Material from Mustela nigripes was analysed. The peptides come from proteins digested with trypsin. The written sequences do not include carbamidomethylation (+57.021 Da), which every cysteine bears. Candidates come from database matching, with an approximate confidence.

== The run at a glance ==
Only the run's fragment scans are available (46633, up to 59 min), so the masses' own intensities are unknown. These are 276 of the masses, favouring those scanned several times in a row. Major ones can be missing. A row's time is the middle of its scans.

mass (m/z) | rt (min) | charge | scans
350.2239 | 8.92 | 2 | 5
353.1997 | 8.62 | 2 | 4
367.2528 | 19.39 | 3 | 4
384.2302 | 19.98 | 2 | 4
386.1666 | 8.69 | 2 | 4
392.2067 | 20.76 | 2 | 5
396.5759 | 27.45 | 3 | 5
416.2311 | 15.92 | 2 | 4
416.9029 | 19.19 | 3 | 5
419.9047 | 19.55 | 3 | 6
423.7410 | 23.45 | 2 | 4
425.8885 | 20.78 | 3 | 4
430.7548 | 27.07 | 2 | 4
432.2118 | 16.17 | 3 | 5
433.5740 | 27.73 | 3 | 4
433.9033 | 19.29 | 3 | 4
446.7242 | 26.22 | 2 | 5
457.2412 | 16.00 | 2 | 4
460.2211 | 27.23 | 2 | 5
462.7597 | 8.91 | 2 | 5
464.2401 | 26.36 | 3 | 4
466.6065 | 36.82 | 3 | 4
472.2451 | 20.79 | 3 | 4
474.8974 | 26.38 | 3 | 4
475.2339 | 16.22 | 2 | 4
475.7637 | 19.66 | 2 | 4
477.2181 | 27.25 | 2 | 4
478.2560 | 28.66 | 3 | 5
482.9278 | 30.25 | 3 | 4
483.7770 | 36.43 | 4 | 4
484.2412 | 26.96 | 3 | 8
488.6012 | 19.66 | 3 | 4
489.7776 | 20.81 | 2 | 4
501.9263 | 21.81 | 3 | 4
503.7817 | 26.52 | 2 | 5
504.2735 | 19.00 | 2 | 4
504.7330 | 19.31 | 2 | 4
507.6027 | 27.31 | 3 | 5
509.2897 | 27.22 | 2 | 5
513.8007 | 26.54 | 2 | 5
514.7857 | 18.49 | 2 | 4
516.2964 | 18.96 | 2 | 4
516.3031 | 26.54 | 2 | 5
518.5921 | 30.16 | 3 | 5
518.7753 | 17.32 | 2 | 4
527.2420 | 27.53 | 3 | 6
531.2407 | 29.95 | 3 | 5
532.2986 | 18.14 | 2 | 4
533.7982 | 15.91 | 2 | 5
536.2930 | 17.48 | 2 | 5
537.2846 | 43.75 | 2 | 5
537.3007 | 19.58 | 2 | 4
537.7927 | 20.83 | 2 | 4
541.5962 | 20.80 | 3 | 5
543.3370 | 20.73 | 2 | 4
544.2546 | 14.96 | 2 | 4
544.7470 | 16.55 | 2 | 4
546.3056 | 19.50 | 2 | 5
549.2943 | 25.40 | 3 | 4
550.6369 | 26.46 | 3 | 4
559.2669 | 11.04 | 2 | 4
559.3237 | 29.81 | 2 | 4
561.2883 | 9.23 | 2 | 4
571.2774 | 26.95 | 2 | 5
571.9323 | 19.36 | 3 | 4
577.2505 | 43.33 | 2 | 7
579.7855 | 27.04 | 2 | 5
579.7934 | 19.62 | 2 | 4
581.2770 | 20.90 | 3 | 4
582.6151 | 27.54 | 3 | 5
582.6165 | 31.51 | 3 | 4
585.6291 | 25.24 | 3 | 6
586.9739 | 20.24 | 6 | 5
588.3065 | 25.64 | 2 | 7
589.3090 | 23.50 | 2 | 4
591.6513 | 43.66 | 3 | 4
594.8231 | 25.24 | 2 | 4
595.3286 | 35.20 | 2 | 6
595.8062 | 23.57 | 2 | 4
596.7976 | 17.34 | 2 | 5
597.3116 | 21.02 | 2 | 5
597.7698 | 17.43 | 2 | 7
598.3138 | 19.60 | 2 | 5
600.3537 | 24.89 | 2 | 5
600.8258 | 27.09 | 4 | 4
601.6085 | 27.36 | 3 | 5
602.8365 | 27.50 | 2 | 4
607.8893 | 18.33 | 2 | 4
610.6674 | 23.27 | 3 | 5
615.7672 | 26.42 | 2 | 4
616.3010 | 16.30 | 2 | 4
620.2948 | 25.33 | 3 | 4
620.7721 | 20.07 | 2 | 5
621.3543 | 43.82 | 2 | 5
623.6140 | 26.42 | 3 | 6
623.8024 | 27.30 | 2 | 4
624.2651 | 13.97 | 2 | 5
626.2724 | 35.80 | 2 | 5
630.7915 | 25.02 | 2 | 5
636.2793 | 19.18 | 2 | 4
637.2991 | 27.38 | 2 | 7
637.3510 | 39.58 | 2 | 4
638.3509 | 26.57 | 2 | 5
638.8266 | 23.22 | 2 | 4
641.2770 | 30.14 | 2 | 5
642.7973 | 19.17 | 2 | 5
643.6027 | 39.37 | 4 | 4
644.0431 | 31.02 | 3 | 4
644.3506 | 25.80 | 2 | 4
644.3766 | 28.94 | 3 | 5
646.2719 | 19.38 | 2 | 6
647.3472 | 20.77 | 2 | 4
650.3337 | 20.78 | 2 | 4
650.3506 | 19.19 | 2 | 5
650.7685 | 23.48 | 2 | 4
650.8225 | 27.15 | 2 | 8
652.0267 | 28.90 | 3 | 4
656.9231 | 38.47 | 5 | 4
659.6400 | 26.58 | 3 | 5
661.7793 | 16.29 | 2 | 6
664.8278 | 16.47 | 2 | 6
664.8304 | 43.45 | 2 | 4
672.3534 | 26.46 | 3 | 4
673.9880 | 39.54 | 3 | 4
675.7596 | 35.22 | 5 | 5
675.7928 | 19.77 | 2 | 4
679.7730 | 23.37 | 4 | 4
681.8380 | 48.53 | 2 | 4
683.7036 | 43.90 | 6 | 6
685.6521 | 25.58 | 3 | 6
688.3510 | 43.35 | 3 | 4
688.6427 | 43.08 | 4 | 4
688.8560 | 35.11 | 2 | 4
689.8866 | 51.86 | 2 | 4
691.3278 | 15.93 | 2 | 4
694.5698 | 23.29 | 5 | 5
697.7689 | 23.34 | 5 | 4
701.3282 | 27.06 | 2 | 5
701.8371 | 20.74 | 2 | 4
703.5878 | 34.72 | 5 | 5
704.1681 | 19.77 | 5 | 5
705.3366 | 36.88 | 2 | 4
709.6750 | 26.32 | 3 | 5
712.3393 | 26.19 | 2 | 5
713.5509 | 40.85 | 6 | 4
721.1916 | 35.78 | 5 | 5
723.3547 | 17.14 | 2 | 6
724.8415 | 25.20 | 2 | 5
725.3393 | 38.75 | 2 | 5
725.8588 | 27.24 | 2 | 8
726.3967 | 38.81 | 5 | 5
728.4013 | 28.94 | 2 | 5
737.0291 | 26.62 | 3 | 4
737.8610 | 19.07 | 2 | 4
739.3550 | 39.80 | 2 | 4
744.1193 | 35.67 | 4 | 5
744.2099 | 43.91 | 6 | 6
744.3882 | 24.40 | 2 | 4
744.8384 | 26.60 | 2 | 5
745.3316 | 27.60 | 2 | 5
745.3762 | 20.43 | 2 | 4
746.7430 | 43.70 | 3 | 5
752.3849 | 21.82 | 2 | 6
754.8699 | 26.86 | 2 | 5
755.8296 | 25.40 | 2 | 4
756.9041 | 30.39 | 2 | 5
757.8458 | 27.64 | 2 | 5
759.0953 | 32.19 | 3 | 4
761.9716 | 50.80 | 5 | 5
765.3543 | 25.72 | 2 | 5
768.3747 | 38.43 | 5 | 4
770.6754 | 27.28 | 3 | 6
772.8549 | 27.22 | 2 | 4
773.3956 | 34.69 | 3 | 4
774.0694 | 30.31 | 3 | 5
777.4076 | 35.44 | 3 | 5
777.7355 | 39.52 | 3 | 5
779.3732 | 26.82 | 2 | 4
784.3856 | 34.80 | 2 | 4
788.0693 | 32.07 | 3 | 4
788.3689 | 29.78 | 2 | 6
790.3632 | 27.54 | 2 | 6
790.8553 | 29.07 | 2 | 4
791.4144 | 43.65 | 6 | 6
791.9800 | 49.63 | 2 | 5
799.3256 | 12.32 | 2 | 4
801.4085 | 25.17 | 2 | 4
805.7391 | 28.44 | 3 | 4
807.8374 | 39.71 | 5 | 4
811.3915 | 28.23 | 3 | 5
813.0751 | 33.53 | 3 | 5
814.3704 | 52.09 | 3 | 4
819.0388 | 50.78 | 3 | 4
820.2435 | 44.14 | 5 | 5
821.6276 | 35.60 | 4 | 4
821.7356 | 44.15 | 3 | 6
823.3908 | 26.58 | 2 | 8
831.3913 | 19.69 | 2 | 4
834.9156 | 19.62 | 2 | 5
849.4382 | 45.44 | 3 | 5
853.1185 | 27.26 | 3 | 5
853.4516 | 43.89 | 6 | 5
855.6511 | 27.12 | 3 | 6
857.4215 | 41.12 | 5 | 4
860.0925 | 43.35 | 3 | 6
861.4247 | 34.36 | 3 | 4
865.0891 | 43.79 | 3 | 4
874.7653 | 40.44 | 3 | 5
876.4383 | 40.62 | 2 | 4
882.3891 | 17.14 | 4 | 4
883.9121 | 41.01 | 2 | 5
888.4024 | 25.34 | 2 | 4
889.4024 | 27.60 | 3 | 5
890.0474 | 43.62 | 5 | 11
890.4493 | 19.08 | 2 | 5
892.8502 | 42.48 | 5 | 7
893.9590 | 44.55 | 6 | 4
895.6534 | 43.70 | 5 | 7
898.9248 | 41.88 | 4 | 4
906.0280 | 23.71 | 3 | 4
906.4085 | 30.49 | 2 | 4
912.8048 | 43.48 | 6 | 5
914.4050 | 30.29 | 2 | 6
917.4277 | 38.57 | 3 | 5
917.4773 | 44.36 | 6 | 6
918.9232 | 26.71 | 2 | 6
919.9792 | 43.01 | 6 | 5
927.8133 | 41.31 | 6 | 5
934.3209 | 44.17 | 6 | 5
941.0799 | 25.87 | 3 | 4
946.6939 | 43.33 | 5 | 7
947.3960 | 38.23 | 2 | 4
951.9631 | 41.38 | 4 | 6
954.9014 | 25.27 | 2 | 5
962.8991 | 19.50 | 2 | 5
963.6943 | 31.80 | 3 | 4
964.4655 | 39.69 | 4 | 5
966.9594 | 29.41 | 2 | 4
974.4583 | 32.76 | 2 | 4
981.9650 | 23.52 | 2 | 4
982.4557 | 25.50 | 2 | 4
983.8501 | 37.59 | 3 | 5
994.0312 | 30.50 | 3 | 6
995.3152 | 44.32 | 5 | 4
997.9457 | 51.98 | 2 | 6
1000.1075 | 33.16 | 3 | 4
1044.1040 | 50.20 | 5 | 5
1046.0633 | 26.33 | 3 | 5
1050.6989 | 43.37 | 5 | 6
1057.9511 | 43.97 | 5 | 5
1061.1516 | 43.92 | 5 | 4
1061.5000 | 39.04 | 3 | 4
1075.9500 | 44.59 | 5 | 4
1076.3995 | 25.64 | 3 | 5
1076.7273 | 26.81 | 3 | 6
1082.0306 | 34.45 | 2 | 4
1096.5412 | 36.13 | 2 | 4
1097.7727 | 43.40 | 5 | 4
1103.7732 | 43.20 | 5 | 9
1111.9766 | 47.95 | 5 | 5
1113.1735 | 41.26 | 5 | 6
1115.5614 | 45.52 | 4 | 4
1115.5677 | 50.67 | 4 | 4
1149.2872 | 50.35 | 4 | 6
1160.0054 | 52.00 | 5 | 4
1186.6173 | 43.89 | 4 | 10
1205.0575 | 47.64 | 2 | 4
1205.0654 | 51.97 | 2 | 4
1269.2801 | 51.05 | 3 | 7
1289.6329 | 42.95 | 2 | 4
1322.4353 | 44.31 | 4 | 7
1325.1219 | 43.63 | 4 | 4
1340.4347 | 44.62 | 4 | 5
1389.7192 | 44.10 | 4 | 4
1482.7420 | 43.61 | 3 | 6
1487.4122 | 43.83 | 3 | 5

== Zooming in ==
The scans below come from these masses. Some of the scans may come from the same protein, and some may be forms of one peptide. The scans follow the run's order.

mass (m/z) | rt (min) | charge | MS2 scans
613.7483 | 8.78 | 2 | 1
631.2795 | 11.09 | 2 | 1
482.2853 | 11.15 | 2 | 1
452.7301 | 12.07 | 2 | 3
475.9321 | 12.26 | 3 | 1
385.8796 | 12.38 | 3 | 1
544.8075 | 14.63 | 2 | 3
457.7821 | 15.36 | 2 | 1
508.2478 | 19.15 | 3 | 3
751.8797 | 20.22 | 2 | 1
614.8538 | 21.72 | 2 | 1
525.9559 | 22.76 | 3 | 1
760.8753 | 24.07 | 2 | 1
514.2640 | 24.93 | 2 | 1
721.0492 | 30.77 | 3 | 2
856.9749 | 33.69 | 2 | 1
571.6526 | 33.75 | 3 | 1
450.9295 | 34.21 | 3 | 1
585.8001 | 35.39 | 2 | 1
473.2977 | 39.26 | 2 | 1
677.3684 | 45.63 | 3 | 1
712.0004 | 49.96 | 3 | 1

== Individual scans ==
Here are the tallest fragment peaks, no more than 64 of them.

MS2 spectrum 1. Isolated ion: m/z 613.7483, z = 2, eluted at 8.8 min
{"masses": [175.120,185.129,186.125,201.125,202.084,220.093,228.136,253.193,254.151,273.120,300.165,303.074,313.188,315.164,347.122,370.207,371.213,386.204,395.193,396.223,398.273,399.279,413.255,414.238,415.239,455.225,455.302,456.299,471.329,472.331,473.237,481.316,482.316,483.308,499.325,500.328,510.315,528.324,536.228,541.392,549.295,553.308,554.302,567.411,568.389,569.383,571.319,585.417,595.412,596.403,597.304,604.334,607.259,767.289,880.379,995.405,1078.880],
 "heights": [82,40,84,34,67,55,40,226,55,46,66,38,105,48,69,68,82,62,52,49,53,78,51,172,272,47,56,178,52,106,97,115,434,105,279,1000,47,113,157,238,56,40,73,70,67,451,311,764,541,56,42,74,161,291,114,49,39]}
Matched peaks: {"y1": 175.120, "y5": 536.228, "y6": 607.259, "y7": 767.289, "y8": 880.379, "y9": 995.405, "b4": 347.122}
ID: SGSDLCAGCGSR (prob. 90%)

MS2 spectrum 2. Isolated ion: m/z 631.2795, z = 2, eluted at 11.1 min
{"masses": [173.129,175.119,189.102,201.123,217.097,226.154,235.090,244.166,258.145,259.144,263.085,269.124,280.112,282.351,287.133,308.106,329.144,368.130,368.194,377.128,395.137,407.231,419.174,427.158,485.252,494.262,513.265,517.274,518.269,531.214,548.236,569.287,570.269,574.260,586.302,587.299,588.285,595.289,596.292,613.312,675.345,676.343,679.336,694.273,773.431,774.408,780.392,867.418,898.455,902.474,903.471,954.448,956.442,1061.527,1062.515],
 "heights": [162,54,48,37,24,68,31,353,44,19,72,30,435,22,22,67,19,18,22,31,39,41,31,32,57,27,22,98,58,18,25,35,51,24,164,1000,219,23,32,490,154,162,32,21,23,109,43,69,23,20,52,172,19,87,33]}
Matched peaks: {"y2": 244.166, "y3": 407.231, "y4": 494.262, "y6": 679.336, "y7": 780.392, "y8": 867.418, "y9": 954.448, "b2": 308.106, "b3": 395.137, "y2-H2O": 226.154, "b3-H2O": 377.128, "a2": 280.112, "internal-TAN-H2O": 269.124, "internal-TAN": 287.133}
ID: CFSSTANSYPK (prob. 99%)

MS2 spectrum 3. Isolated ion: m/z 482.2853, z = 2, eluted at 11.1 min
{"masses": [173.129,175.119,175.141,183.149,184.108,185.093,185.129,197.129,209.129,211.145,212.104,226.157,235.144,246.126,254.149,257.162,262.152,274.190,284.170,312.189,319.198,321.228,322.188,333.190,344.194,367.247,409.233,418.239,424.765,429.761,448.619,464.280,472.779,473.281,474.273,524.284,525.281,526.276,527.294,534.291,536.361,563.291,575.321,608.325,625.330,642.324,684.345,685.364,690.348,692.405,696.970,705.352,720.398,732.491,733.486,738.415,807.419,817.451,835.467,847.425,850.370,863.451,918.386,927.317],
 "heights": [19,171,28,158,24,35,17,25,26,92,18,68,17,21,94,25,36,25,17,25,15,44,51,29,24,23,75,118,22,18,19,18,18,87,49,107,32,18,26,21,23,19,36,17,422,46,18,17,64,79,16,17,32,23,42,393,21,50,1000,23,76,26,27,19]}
Matched peaks: {"y1": 175.119, "y2": 274.190, "y4": 524.284, "y5": 625.330, "y6": 738.415, "y7": 835.467, "y7++": 418.239, "b2": 226.157, "y2-NH3": 257.162, "y6-H2O": 720.398, "y7-H2O": 817.451, "y7-H2O++": 409.233, "b2-NH3": 209.129, "b3-H2O": 321.228, "parent-H2O++": 473.281, "internal-PL-CO": 183.149, "internal-PL": 211.145}
ID: KPLTSYVR (prob. 99%)

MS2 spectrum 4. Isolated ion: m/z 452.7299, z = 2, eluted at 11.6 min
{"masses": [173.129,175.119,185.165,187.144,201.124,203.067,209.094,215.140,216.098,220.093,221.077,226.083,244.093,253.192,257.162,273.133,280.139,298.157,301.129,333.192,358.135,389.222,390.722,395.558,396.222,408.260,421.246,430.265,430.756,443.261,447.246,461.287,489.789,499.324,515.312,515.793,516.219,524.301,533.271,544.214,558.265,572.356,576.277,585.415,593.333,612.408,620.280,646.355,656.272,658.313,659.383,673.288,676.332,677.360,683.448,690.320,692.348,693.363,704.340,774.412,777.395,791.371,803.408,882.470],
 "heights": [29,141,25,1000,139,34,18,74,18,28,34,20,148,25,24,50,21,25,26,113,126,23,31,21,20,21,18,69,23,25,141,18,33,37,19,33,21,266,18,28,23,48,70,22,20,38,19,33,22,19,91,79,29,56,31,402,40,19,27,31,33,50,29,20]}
Matched peaks: {"y2": 333.192, "y4": 576.277, "y5": 690.320, "y6": 803.408, "b2": 215.140, "y4-H2O": 558.265, "y5-NH3": 673.288, "a2": 187.144, "internal-NE-CO": 216.098, "internal-NE-H2O": 226.083, "internal-NE": 244.093, "internal-NW-CO": 273.133, "internal-NW": 301.129, "internal-NEN": 358.135, "internal-NENW": 544.214}
ID: TINENWK (prob. 90%)

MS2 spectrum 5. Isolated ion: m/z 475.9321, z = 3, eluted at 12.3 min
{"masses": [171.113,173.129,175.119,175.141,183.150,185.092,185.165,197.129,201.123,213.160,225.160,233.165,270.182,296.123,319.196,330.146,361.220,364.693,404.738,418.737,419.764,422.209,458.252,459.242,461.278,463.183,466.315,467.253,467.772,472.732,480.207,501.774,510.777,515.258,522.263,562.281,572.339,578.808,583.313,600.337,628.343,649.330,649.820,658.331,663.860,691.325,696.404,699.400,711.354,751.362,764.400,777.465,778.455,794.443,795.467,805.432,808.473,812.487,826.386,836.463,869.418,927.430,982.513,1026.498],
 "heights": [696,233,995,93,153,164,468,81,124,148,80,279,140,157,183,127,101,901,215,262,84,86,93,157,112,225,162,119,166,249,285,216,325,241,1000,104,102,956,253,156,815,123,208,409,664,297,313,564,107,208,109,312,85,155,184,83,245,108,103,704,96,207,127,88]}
Matched peaks: {"y1": 175.119, "y4": 515.258, "y6++": 364.693, "y7++": 422.209, "y8++": 472.732, "y9++": 522.263, "y10++": 578.808, "y11++": 628.343, "y12++": 663.860, "b2": 171.113, "b3": 270.182, "y6-NH3": 711.354, "y7-NH3": 826.386, "y8-NH3": 927.430, "y9-NH3": 1026.498, "internal-VT-CO": 173.129, "internal-VI-CO": 185.165, "internal-VT": 201.123, "internal-VI": 213.160}
ID: VAVIVTDGRPQDR (prob. 99%)

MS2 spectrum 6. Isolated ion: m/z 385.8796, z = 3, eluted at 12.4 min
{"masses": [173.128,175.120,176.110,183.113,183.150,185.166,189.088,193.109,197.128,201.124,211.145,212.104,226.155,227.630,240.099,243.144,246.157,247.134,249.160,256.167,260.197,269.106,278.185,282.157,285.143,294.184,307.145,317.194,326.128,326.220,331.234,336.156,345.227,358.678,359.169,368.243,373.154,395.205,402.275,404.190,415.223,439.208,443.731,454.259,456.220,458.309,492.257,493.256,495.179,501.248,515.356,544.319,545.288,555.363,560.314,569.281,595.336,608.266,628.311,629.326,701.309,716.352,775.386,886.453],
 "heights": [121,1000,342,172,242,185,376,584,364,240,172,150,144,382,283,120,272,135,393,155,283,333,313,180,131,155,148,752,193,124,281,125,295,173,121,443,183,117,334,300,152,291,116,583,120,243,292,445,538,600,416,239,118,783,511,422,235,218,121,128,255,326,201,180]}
Matched peaks: {"y1": 175.120, "y2": 246.157, "y3": 317.194, "y6": 628.311, "y7": 775.386}
ID: APVIFSHSAAR (prob. 85%)
Another precursor seems to contribute: HMGLFDHAAR, 3+, precursor 385.52. Ions: b2 269.106, b3 326.128, y5 569.281, b6 701.309, y6 716.352, y8 886.453

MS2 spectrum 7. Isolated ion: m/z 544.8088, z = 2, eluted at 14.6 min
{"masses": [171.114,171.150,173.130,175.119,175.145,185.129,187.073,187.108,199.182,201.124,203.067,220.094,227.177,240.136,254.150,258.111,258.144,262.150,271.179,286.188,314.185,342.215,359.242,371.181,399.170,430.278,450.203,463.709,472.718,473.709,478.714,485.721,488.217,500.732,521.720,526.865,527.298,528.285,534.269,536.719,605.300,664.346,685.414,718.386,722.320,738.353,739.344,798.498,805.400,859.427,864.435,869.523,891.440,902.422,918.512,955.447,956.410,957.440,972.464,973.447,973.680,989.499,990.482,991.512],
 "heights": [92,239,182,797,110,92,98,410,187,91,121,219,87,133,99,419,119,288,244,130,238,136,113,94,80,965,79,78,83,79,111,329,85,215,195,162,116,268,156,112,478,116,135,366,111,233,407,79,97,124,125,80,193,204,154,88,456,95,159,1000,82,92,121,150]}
Matched peaks: {"y1": 175.119, "y5": 534.269, "y6": 605.300, "y7": 718.386, "y9": 918.512, "b2": 171.114, "b3": 258.144, "b3-H2O": 240.136}
ID: VASILATGSNR (prob. 99%)

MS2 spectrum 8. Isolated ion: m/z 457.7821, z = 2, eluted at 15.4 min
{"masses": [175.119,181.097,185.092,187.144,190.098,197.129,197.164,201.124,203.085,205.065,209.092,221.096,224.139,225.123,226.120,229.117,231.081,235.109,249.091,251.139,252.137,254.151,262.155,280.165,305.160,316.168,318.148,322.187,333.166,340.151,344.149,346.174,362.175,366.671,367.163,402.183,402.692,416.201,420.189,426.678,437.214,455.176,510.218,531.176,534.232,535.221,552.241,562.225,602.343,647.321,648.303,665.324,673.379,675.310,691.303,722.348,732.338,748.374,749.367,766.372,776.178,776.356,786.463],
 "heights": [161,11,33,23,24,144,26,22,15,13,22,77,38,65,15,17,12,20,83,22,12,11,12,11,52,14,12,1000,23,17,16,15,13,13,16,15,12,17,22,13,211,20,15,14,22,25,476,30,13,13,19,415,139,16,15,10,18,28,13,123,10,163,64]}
Matched peaks: {"y1": 175.119, "y4": 602.343, "y5": 673.379, "y6": 786.463}
ID: KIAQLWR (prob. 90%)

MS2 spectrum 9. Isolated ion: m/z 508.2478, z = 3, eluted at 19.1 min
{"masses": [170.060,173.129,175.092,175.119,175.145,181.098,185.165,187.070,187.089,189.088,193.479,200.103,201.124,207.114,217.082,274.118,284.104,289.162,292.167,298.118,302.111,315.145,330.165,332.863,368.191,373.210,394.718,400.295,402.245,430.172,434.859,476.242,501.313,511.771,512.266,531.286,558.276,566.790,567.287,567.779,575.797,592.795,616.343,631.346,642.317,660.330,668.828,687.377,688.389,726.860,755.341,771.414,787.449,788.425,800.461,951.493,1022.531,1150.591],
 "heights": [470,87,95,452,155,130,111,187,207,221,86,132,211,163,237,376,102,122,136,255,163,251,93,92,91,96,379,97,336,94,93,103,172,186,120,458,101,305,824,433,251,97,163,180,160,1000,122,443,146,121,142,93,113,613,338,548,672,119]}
Matched peaks: {"y1": 175.119, "y2": 289.162, "y3": 402.245, "y4": 531.286, "y5": 660.330, "y6": 788.425, "y6++": 394.718, "y7": 951.493, "y7++": 476.242, "y8": 1022.531, "y8++": 511.771, "y9": 1150.591, "y9++": 575.797, "y10++": 668.828, "b2": 187.070, "y5-H2O": 642.317, "y6-NH3": 771.414, "y9-H2O++": 566.790, "y9-NH3++": 567.287, "internal-QA": 200.103, "internal-DW-CO": 274.118, "internal-YK": 292.167, "internal-DW": 302.111, "internal-WQ": 315.145, "internal-DWQ": 430.172}
ID: ADWQAYKEEINR (prob. 99%)

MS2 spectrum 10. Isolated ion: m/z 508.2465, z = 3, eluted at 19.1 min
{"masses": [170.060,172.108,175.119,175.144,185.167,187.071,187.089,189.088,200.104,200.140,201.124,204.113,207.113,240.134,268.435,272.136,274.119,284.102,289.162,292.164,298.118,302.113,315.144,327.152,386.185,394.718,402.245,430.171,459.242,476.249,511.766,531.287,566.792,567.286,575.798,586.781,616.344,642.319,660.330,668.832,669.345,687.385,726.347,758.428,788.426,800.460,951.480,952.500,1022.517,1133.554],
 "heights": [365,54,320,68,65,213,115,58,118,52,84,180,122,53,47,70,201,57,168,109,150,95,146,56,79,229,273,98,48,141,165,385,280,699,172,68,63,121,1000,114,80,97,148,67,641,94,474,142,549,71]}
Same precursor as scan 9 and at about the same time. The peaks in common include scan 9's y6, y6++, y7, y7++, y8, y8++, y9++ and y10++.
Matched peaks: {"y1": 175.119, "y2": 289.162, "y3": 402.245, "y4": 531.287, "y5": 660.330, "y6": 788.426, "y6++": 394.718, "y7": 951.480, "y7++": 476.249, "y8": 1022.517, "y8++": 511.766, "y9++": 575.798, "y10++": 668.832, "y11++": 726.347, "b2": 187.071, "y2-NH3": 272.136, "y5-H2O": 642.319, "y9-NH3": 1133.554, "y9-H2O++": 566.792, "y9-NH3++": 567.286, "internal-QA-CO": 172.108, "internal-QA": 200.104, "internal-DW-CO": 274.119, "internal-YK": 292.164, "internal-DW": 302.113, "internal-WQ": 315.144, "internal-DWQ": 430.171}
ID: ADWQAYKEEINR (prob. 99%)

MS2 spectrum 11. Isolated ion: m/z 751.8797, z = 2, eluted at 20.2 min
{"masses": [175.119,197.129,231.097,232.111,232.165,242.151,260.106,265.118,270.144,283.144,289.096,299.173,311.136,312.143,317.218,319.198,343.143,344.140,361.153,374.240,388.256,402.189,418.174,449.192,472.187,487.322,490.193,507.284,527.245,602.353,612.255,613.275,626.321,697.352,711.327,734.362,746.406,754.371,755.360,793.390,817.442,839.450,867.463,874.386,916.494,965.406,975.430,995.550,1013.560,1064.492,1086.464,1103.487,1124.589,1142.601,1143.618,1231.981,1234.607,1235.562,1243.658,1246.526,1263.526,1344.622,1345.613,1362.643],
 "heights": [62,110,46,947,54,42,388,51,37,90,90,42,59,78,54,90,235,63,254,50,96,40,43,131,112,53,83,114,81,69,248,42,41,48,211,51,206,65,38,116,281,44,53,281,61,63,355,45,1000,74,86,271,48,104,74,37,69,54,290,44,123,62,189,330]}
Matched peaks: {"y3": 317.218, "y4": 388.256, "y5": 487.322, "y6": 602.353, "y8": 746.406, "y9": 817.442, "y10": 916.494, "y11": 1013.560, "y11++": 507.284, "y12": 1142.601, "y13": 1243.658, "b2": 260.106, "b3": 361.153, "b4": 490.193, "y11-H2O": 995.550, "y12-H2O": 1124.589, "b3-H2O": 343.143, "b4-H2O": 472.187, "a2": 232.111, "internal-PV": 197.129, "internal-TE": 231.097, "internal-AGI": 242.151, "internal-PVAGSD": 527.245}
ID: CVTEPVAGSDVAGIK (prob. 99%)

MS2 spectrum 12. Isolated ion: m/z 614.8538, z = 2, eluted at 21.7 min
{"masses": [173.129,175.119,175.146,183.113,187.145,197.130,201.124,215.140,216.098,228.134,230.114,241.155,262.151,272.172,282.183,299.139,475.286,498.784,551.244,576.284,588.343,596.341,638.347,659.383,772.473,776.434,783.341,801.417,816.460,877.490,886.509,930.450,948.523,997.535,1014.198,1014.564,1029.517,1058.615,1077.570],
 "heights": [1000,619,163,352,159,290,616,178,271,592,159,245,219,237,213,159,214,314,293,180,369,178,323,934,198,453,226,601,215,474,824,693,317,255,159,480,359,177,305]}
Matched peaks: {"y1": 175.119, "y5": 588.343, "y6": 659.383, "y7": 772.473, "y8": 886.509, "y9": 1014.564, "b2": 215.140, "y9-NH3": 997.535, "y9-H2O++": 498.784, "b2-H2O": 197.130, "a2": 187.145}
ID: LTQNLAQLTAR (prob. 99%)

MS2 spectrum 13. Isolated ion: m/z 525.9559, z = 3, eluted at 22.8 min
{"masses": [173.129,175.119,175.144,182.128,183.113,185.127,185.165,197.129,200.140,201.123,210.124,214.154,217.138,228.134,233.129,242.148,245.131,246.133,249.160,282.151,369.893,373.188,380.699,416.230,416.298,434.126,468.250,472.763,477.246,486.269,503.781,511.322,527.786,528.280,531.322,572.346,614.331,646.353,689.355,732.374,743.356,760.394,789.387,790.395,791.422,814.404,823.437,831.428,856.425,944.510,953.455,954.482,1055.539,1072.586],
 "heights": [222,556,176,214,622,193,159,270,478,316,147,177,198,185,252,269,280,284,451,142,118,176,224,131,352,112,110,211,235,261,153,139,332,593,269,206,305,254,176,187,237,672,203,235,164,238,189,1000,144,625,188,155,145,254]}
Matched peaks: {"y1": 175.119, "y3": 416.298, "y4": 531.322, "y5": 646.353, "y6": 760.394, "y6++": 380.699, "y7": 831.428, "y8": 944.510, "y8++": 472.763, "y9": 1072.586, "b2": 228.134, "y6-NH3": 743.356, "y7-NH3": 814.404, "y9-NH3": 1055.539, "y9-H2O++": 527.786, "y9-NH3++": 528.280, "b2-H2O": 210.124, "b3-H2O": 373.188, "b4-H2O": 486.269, "b5-H2O": 614.331, "a2": 200.140, "internal-LA": 185.127, "internal-IQ-CO": 214.154, "internal-IQ": 242.148}
ID: QVYIQLANDDKIR (prob. 99%)

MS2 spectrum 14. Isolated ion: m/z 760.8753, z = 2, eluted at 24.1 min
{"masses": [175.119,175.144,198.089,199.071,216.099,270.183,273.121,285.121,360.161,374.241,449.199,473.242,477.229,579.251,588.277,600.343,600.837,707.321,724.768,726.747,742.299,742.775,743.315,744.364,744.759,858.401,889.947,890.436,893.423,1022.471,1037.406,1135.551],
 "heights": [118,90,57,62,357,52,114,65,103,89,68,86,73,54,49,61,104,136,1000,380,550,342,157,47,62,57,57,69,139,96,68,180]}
Matched peaks: {"y4": 477.229, "y6": 707.321, "y8": 893.423, "y9": 1022.471, "y10": 1135.551, "b2": 216.099, "b3": 273.121, "b2-H2O": 198.089, "b2-NH3": 199.071}
ID: NTGILESVTEQDSK (prob. 99%)

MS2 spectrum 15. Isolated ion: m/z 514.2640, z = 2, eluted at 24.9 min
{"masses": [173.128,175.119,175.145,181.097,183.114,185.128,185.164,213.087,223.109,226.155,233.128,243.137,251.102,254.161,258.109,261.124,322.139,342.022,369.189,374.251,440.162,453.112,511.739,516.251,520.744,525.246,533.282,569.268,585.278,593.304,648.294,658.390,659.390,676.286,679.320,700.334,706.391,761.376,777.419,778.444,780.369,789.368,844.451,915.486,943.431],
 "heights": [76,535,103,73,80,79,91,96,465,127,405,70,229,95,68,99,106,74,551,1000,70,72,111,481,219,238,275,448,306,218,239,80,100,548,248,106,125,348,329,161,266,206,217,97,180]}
Matched peaks: {"y1": 175.119, "y5": 593.304, "y6": 706.391, "y7": 777.419, "b2": 251.102, "b3": 322.139, "a2": 223.109}
ID: SYALAFAER (prob. 60%)

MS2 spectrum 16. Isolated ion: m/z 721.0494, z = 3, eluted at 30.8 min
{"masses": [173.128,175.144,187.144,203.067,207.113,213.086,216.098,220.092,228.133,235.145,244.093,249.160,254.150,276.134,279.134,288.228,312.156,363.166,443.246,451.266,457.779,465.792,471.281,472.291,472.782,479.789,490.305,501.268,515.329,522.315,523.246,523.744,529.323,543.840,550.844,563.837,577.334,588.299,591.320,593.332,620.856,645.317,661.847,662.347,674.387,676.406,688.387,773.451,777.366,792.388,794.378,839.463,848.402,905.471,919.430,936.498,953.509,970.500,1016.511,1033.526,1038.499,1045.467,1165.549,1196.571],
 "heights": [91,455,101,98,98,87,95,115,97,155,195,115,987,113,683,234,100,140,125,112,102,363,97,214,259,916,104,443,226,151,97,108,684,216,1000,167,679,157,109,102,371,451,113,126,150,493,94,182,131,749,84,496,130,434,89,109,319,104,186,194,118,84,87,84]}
Matched peaks: no ion series assigned
ID: unknown

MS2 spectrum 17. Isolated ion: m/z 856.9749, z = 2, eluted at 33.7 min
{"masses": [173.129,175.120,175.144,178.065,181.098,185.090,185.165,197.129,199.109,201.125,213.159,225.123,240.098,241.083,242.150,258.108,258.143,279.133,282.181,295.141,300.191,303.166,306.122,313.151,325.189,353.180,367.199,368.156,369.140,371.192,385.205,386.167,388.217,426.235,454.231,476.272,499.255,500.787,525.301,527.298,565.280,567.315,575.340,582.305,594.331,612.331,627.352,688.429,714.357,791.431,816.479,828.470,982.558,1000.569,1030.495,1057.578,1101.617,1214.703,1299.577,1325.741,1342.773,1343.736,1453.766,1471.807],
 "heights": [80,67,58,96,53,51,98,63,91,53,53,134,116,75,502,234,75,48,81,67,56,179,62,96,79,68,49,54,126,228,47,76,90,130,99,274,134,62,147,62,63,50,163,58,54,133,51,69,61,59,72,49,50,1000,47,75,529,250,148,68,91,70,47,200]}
Matched peaks: {"y4": 476.272, "y5": 575.340, "y6": 688.429, "y7": 816.479, "y9": 1000.569, "y9++": 500.787, "y10": 1101.617, "y11": 1214.703, "y12": 1342.773, "y13": 1471.807, "b2": 242.150, "b3": 371.192, "b4": 499.255, "b5": 612.331, "y2-H2O": 258.143, "y9-H2O": 982.558, "y12-NH3": 1325.741, "y14-H2O++": 791.431, "b2-NH3": 225.123, "b3-H2O": 353.180, "b5-H2O": 594.331, "internal-SL-CO": 173.129, "internal-TP-H2O": 181.098, "internal-IV-CO": 185.165, "internal-TP": 199.109, "internal-SL": 201.125, "internal-IV": 213.159, "internal-QE-H2O": 240.098, "internal-QE": 258.108, "internal-IVS-H2O": 282.181, "internal-PSQ-H2O": 295.141, "internal-IVS": 300.191, "internal-PSQ": 313.151, "internal-QEQ-H2O": 368.156, "internal-QEQ": 386.167, "internal-PSQI": 426.235, "internal-PSQIV": 525.301}
ID: IQEQLTPSQIVSLEK (prob. 99%)

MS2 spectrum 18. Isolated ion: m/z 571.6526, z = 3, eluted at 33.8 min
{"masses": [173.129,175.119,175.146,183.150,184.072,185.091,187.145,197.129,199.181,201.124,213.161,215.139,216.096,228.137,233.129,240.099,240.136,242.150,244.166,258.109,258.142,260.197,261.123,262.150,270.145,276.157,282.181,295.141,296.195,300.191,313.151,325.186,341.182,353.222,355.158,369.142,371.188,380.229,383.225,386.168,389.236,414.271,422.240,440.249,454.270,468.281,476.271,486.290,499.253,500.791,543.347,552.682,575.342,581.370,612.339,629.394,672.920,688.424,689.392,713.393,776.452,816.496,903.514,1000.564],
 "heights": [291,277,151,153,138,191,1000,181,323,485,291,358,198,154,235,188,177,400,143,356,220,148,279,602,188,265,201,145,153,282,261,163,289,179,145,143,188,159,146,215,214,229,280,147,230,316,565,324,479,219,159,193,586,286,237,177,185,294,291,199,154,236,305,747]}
Same neutral mass as scan 17, at another charge and at about the same time. Shared peaks include that scan's b4, b5, y4, y5, y6, y7, y9 and y9++.
Matched peaks: {"y2": 276.157, "y3": 389.236, "y4": 476.271, "y5": 575.342, "y6": 688.424, "y7": 816.496, "y8": 903.514, "y9": 1000.564, "y9++": 500.791, "b2": 242.150, "b3": 371.188, "b4": 499.253, "b5": 612.339, "b6": 713.393, "y2-H2O": 258.142, "internal-IVS-H2O": 282.181, "internal-PSQ-H2O": 295.141, "internal-IVS": 300.191, "internal-PSQ": 313.151, "internal-QEQ": 386.168, "internal-QLTP": 440.249}
ID: IQEQLTPSQIVSLEK (prob. 99%)

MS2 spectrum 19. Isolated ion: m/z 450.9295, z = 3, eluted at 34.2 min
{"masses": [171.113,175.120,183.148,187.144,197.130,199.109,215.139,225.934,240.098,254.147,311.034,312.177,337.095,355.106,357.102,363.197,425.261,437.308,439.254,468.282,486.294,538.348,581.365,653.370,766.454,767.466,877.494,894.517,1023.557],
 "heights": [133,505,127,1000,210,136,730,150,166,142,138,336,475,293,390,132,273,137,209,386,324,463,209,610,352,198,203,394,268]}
Matched peaks: {"y1": 175.120, "y2": 312.177, "y3": 425.261, "y4": 538.348, "y5": 653.370, "y6": 766.454, "y7": 894.517, "y8": 1023.557, "b2": 215.139, "y7-NH3": 877.494, "b2-H2O": 197.130, "b4-H2O": 439.254, "a2": 187.144}
ID: LTLEQIDLIHR (prob. 99%)

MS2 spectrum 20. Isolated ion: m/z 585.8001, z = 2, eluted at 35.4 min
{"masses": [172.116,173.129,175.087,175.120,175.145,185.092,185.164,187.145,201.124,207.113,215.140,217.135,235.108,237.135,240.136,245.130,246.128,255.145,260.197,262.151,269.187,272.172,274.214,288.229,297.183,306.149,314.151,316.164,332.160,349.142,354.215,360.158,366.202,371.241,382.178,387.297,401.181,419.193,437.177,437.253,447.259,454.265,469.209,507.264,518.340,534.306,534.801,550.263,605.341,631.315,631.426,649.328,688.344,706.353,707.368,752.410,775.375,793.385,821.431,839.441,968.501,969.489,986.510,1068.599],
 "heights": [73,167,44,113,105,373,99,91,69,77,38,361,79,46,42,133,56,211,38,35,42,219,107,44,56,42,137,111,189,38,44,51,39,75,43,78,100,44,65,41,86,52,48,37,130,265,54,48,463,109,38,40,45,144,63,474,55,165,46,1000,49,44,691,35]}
Matched peaks: {"y1": 175.120, "y2": 272.172, "y3": 371.241, "y4": 534.306, "y5": 605.341, "y6": 752.410, "y7": 839.441, "y8": 986.510, "b2": 185.092, "b3": 332.160, "b4": 419.193, "y2-NH3": 255.145, "y3-NH3": 354.215, "y7-H2O": 821.431, "y8-H2O": 968.501, "y8-NH3": 969.489, "b3-H2O": 314.151, "b4-H2O": 401.181, "internal-FS-CO": 207.113, "internal-PF-CO": 217.135, "internal-FS": 235.108, "internal-PF": 245.130, "internal-FSF": 382.178, "internal-SFAY": 469.209, "internal-PFSFA": 550.263}
ID: SPFSFAYVPR (prob. 99%)

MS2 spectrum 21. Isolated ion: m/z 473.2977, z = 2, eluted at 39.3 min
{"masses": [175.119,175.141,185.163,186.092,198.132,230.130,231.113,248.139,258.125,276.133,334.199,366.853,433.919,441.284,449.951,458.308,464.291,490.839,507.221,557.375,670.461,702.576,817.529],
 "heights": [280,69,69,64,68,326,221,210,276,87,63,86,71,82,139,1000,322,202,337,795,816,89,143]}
Matched peaks: {"y1": 175.119, "y4": 458.308, "y5": 557.375, "y6": 670.461, "y7": 817.529, "b2": 276.133, "y4-NH3": 441.284, "b2-H2O": 258.125, "a2": 248.139, "parent-H2O++": 464.291}
ID: QFLVGLLR (prob. 99%)

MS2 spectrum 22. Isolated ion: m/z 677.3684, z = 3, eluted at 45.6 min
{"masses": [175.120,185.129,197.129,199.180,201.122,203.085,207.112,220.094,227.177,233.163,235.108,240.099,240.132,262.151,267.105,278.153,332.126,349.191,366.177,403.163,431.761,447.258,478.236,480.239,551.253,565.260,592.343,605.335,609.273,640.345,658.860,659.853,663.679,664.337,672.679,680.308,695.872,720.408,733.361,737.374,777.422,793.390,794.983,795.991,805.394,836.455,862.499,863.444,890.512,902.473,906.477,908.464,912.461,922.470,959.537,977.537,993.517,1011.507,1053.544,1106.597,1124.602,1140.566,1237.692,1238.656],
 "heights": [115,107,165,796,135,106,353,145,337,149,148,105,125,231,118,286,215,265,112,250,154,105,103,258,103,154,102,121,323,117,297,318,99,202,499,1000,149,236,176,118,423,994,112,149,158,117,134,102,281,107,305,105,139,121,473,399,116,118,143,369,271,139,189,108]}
Matched peaks: {"y2": 278.153, "y3": 349.191, "y4": 480.239, "y5": 609.273, "y6": 680.308, "y7": 793.390, "y8": 906.477, "y9": 1053.544, "y10": 1140.566, "y16++": 902.473, "b2": 227.177, "b5": 592.343, "b6": 720.408, "b7": 777.422, "b8": 890.512, "b9": 977.537, "b10": 1124.602, "b11": 1237.692, "b9-H2O": 959.537, "b10-H2O": 1106.597, "a2": 199.180, "internal-LA": 185.129, "internal-IS": 201.122, "internal-MA": 203.085, "internal-SF-CO": 207.112, "internal-SF": 235.108, "internal-AEM": 332.126, "internal-VEH": 366.177, "internal-AEMA": 403.163}
ID: LLVEHQGISFLLAEMAMK (prob. 99%)

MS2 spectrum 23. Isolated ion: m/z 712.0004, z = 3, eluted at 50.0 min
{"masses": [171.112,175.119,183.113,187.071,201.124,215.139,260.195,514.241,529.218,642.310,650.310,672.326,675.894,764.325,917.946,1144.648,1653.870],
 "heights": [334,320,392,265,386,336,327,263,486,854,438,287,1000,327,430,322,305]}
Matched peaks: no ion series assigned
ID: unknown

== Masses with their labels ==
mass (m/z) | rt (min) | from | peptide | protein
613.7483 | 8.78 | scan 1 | SGSDLCAGCGSR | TFAM
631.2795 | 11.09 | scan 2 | CFSSTANSYPK | TFAM
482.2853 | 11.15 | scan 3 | KPLTSYVR | TFAM
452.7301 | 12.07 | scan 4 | TINENWK | TFAM
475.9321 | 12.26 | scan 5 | VAVIVTDGRPQDR | MATN4
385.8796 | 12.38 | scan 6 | APVIFSHSAAR | DPEP2
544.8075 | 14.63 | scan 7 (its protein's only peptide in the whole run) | VASILATGSNR | GHITM (rests on one peptide)
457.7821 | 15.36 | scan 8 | KIAQLWR | TFAM
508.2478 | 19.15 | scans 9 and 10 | ADWQAYKEEINR | TFAM
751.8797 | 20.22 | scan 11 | CVTEPVAGSDVAGIK | ACADM
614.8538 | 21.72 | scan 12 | LTQNLAQLTAR | MATN4
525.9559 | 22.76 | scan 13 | QVYIQLANDDKIR | TFAM
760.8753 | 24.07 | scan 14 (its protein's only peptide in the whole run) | NTGILESVTEQDSK | Ig-like domain-containing protein (M3YD79) (rests on one peptide)
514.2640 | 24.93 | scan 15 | SYALAFAER (uncertain) | HSD17B4, if the peptide is right
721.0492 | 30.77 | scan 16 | unknown | -
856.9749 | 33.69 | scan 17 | IQEQLTPSQIVSLEK | TFAM
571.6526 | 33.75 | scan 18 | IQEQLTPSQIVSLEK | TFAM
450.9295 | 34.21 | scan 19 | LTLEQIDLIHR | DPEP2
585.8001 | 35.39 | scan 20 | SPFSFAYVPR | TFAM
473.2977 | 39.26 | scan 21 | QFLVGLLR | MATN4
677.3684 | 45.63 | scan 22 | LLVEHQGISFLLAEMAMK | ACADM
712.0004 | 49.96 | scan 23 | unknown | -

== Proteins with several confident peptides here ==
- Scans 1, 2, 3, 4, 8, 9, 10, 13, 17, 18 and 20: 9 peptides of Transcription factor A, mitochondrial (TFAM, M3YG75, Mustela putorius). These scans cover residues 17-28, 31-59, 83-89, 105-131, 184-190 and 198-210 of its 246 residues.
- Scans 5, 12 and 21: 3 peptides of Matrilin-4 (MATN4, A0A8U0NPP9, Mustela putorius). These scans cover residues 57-64, 143-155 and 562-572 of its 584 residues.
- Scans 6 and 19: 2 peptides of Dipeptidase (DPEP2, M3Y695, Mustela putorius). These scans cover residues 141-151 and 269-279 of its 480 residues.
- Scans 11 and 22: 2 peptides of Medium-chain specific acyl-CoA dehydrogenase, mitochondrial (ACADM, A0A8U0RAN9, Mustela putorius). These scans cover residues 159-173 and 312-329 of its 421 residues.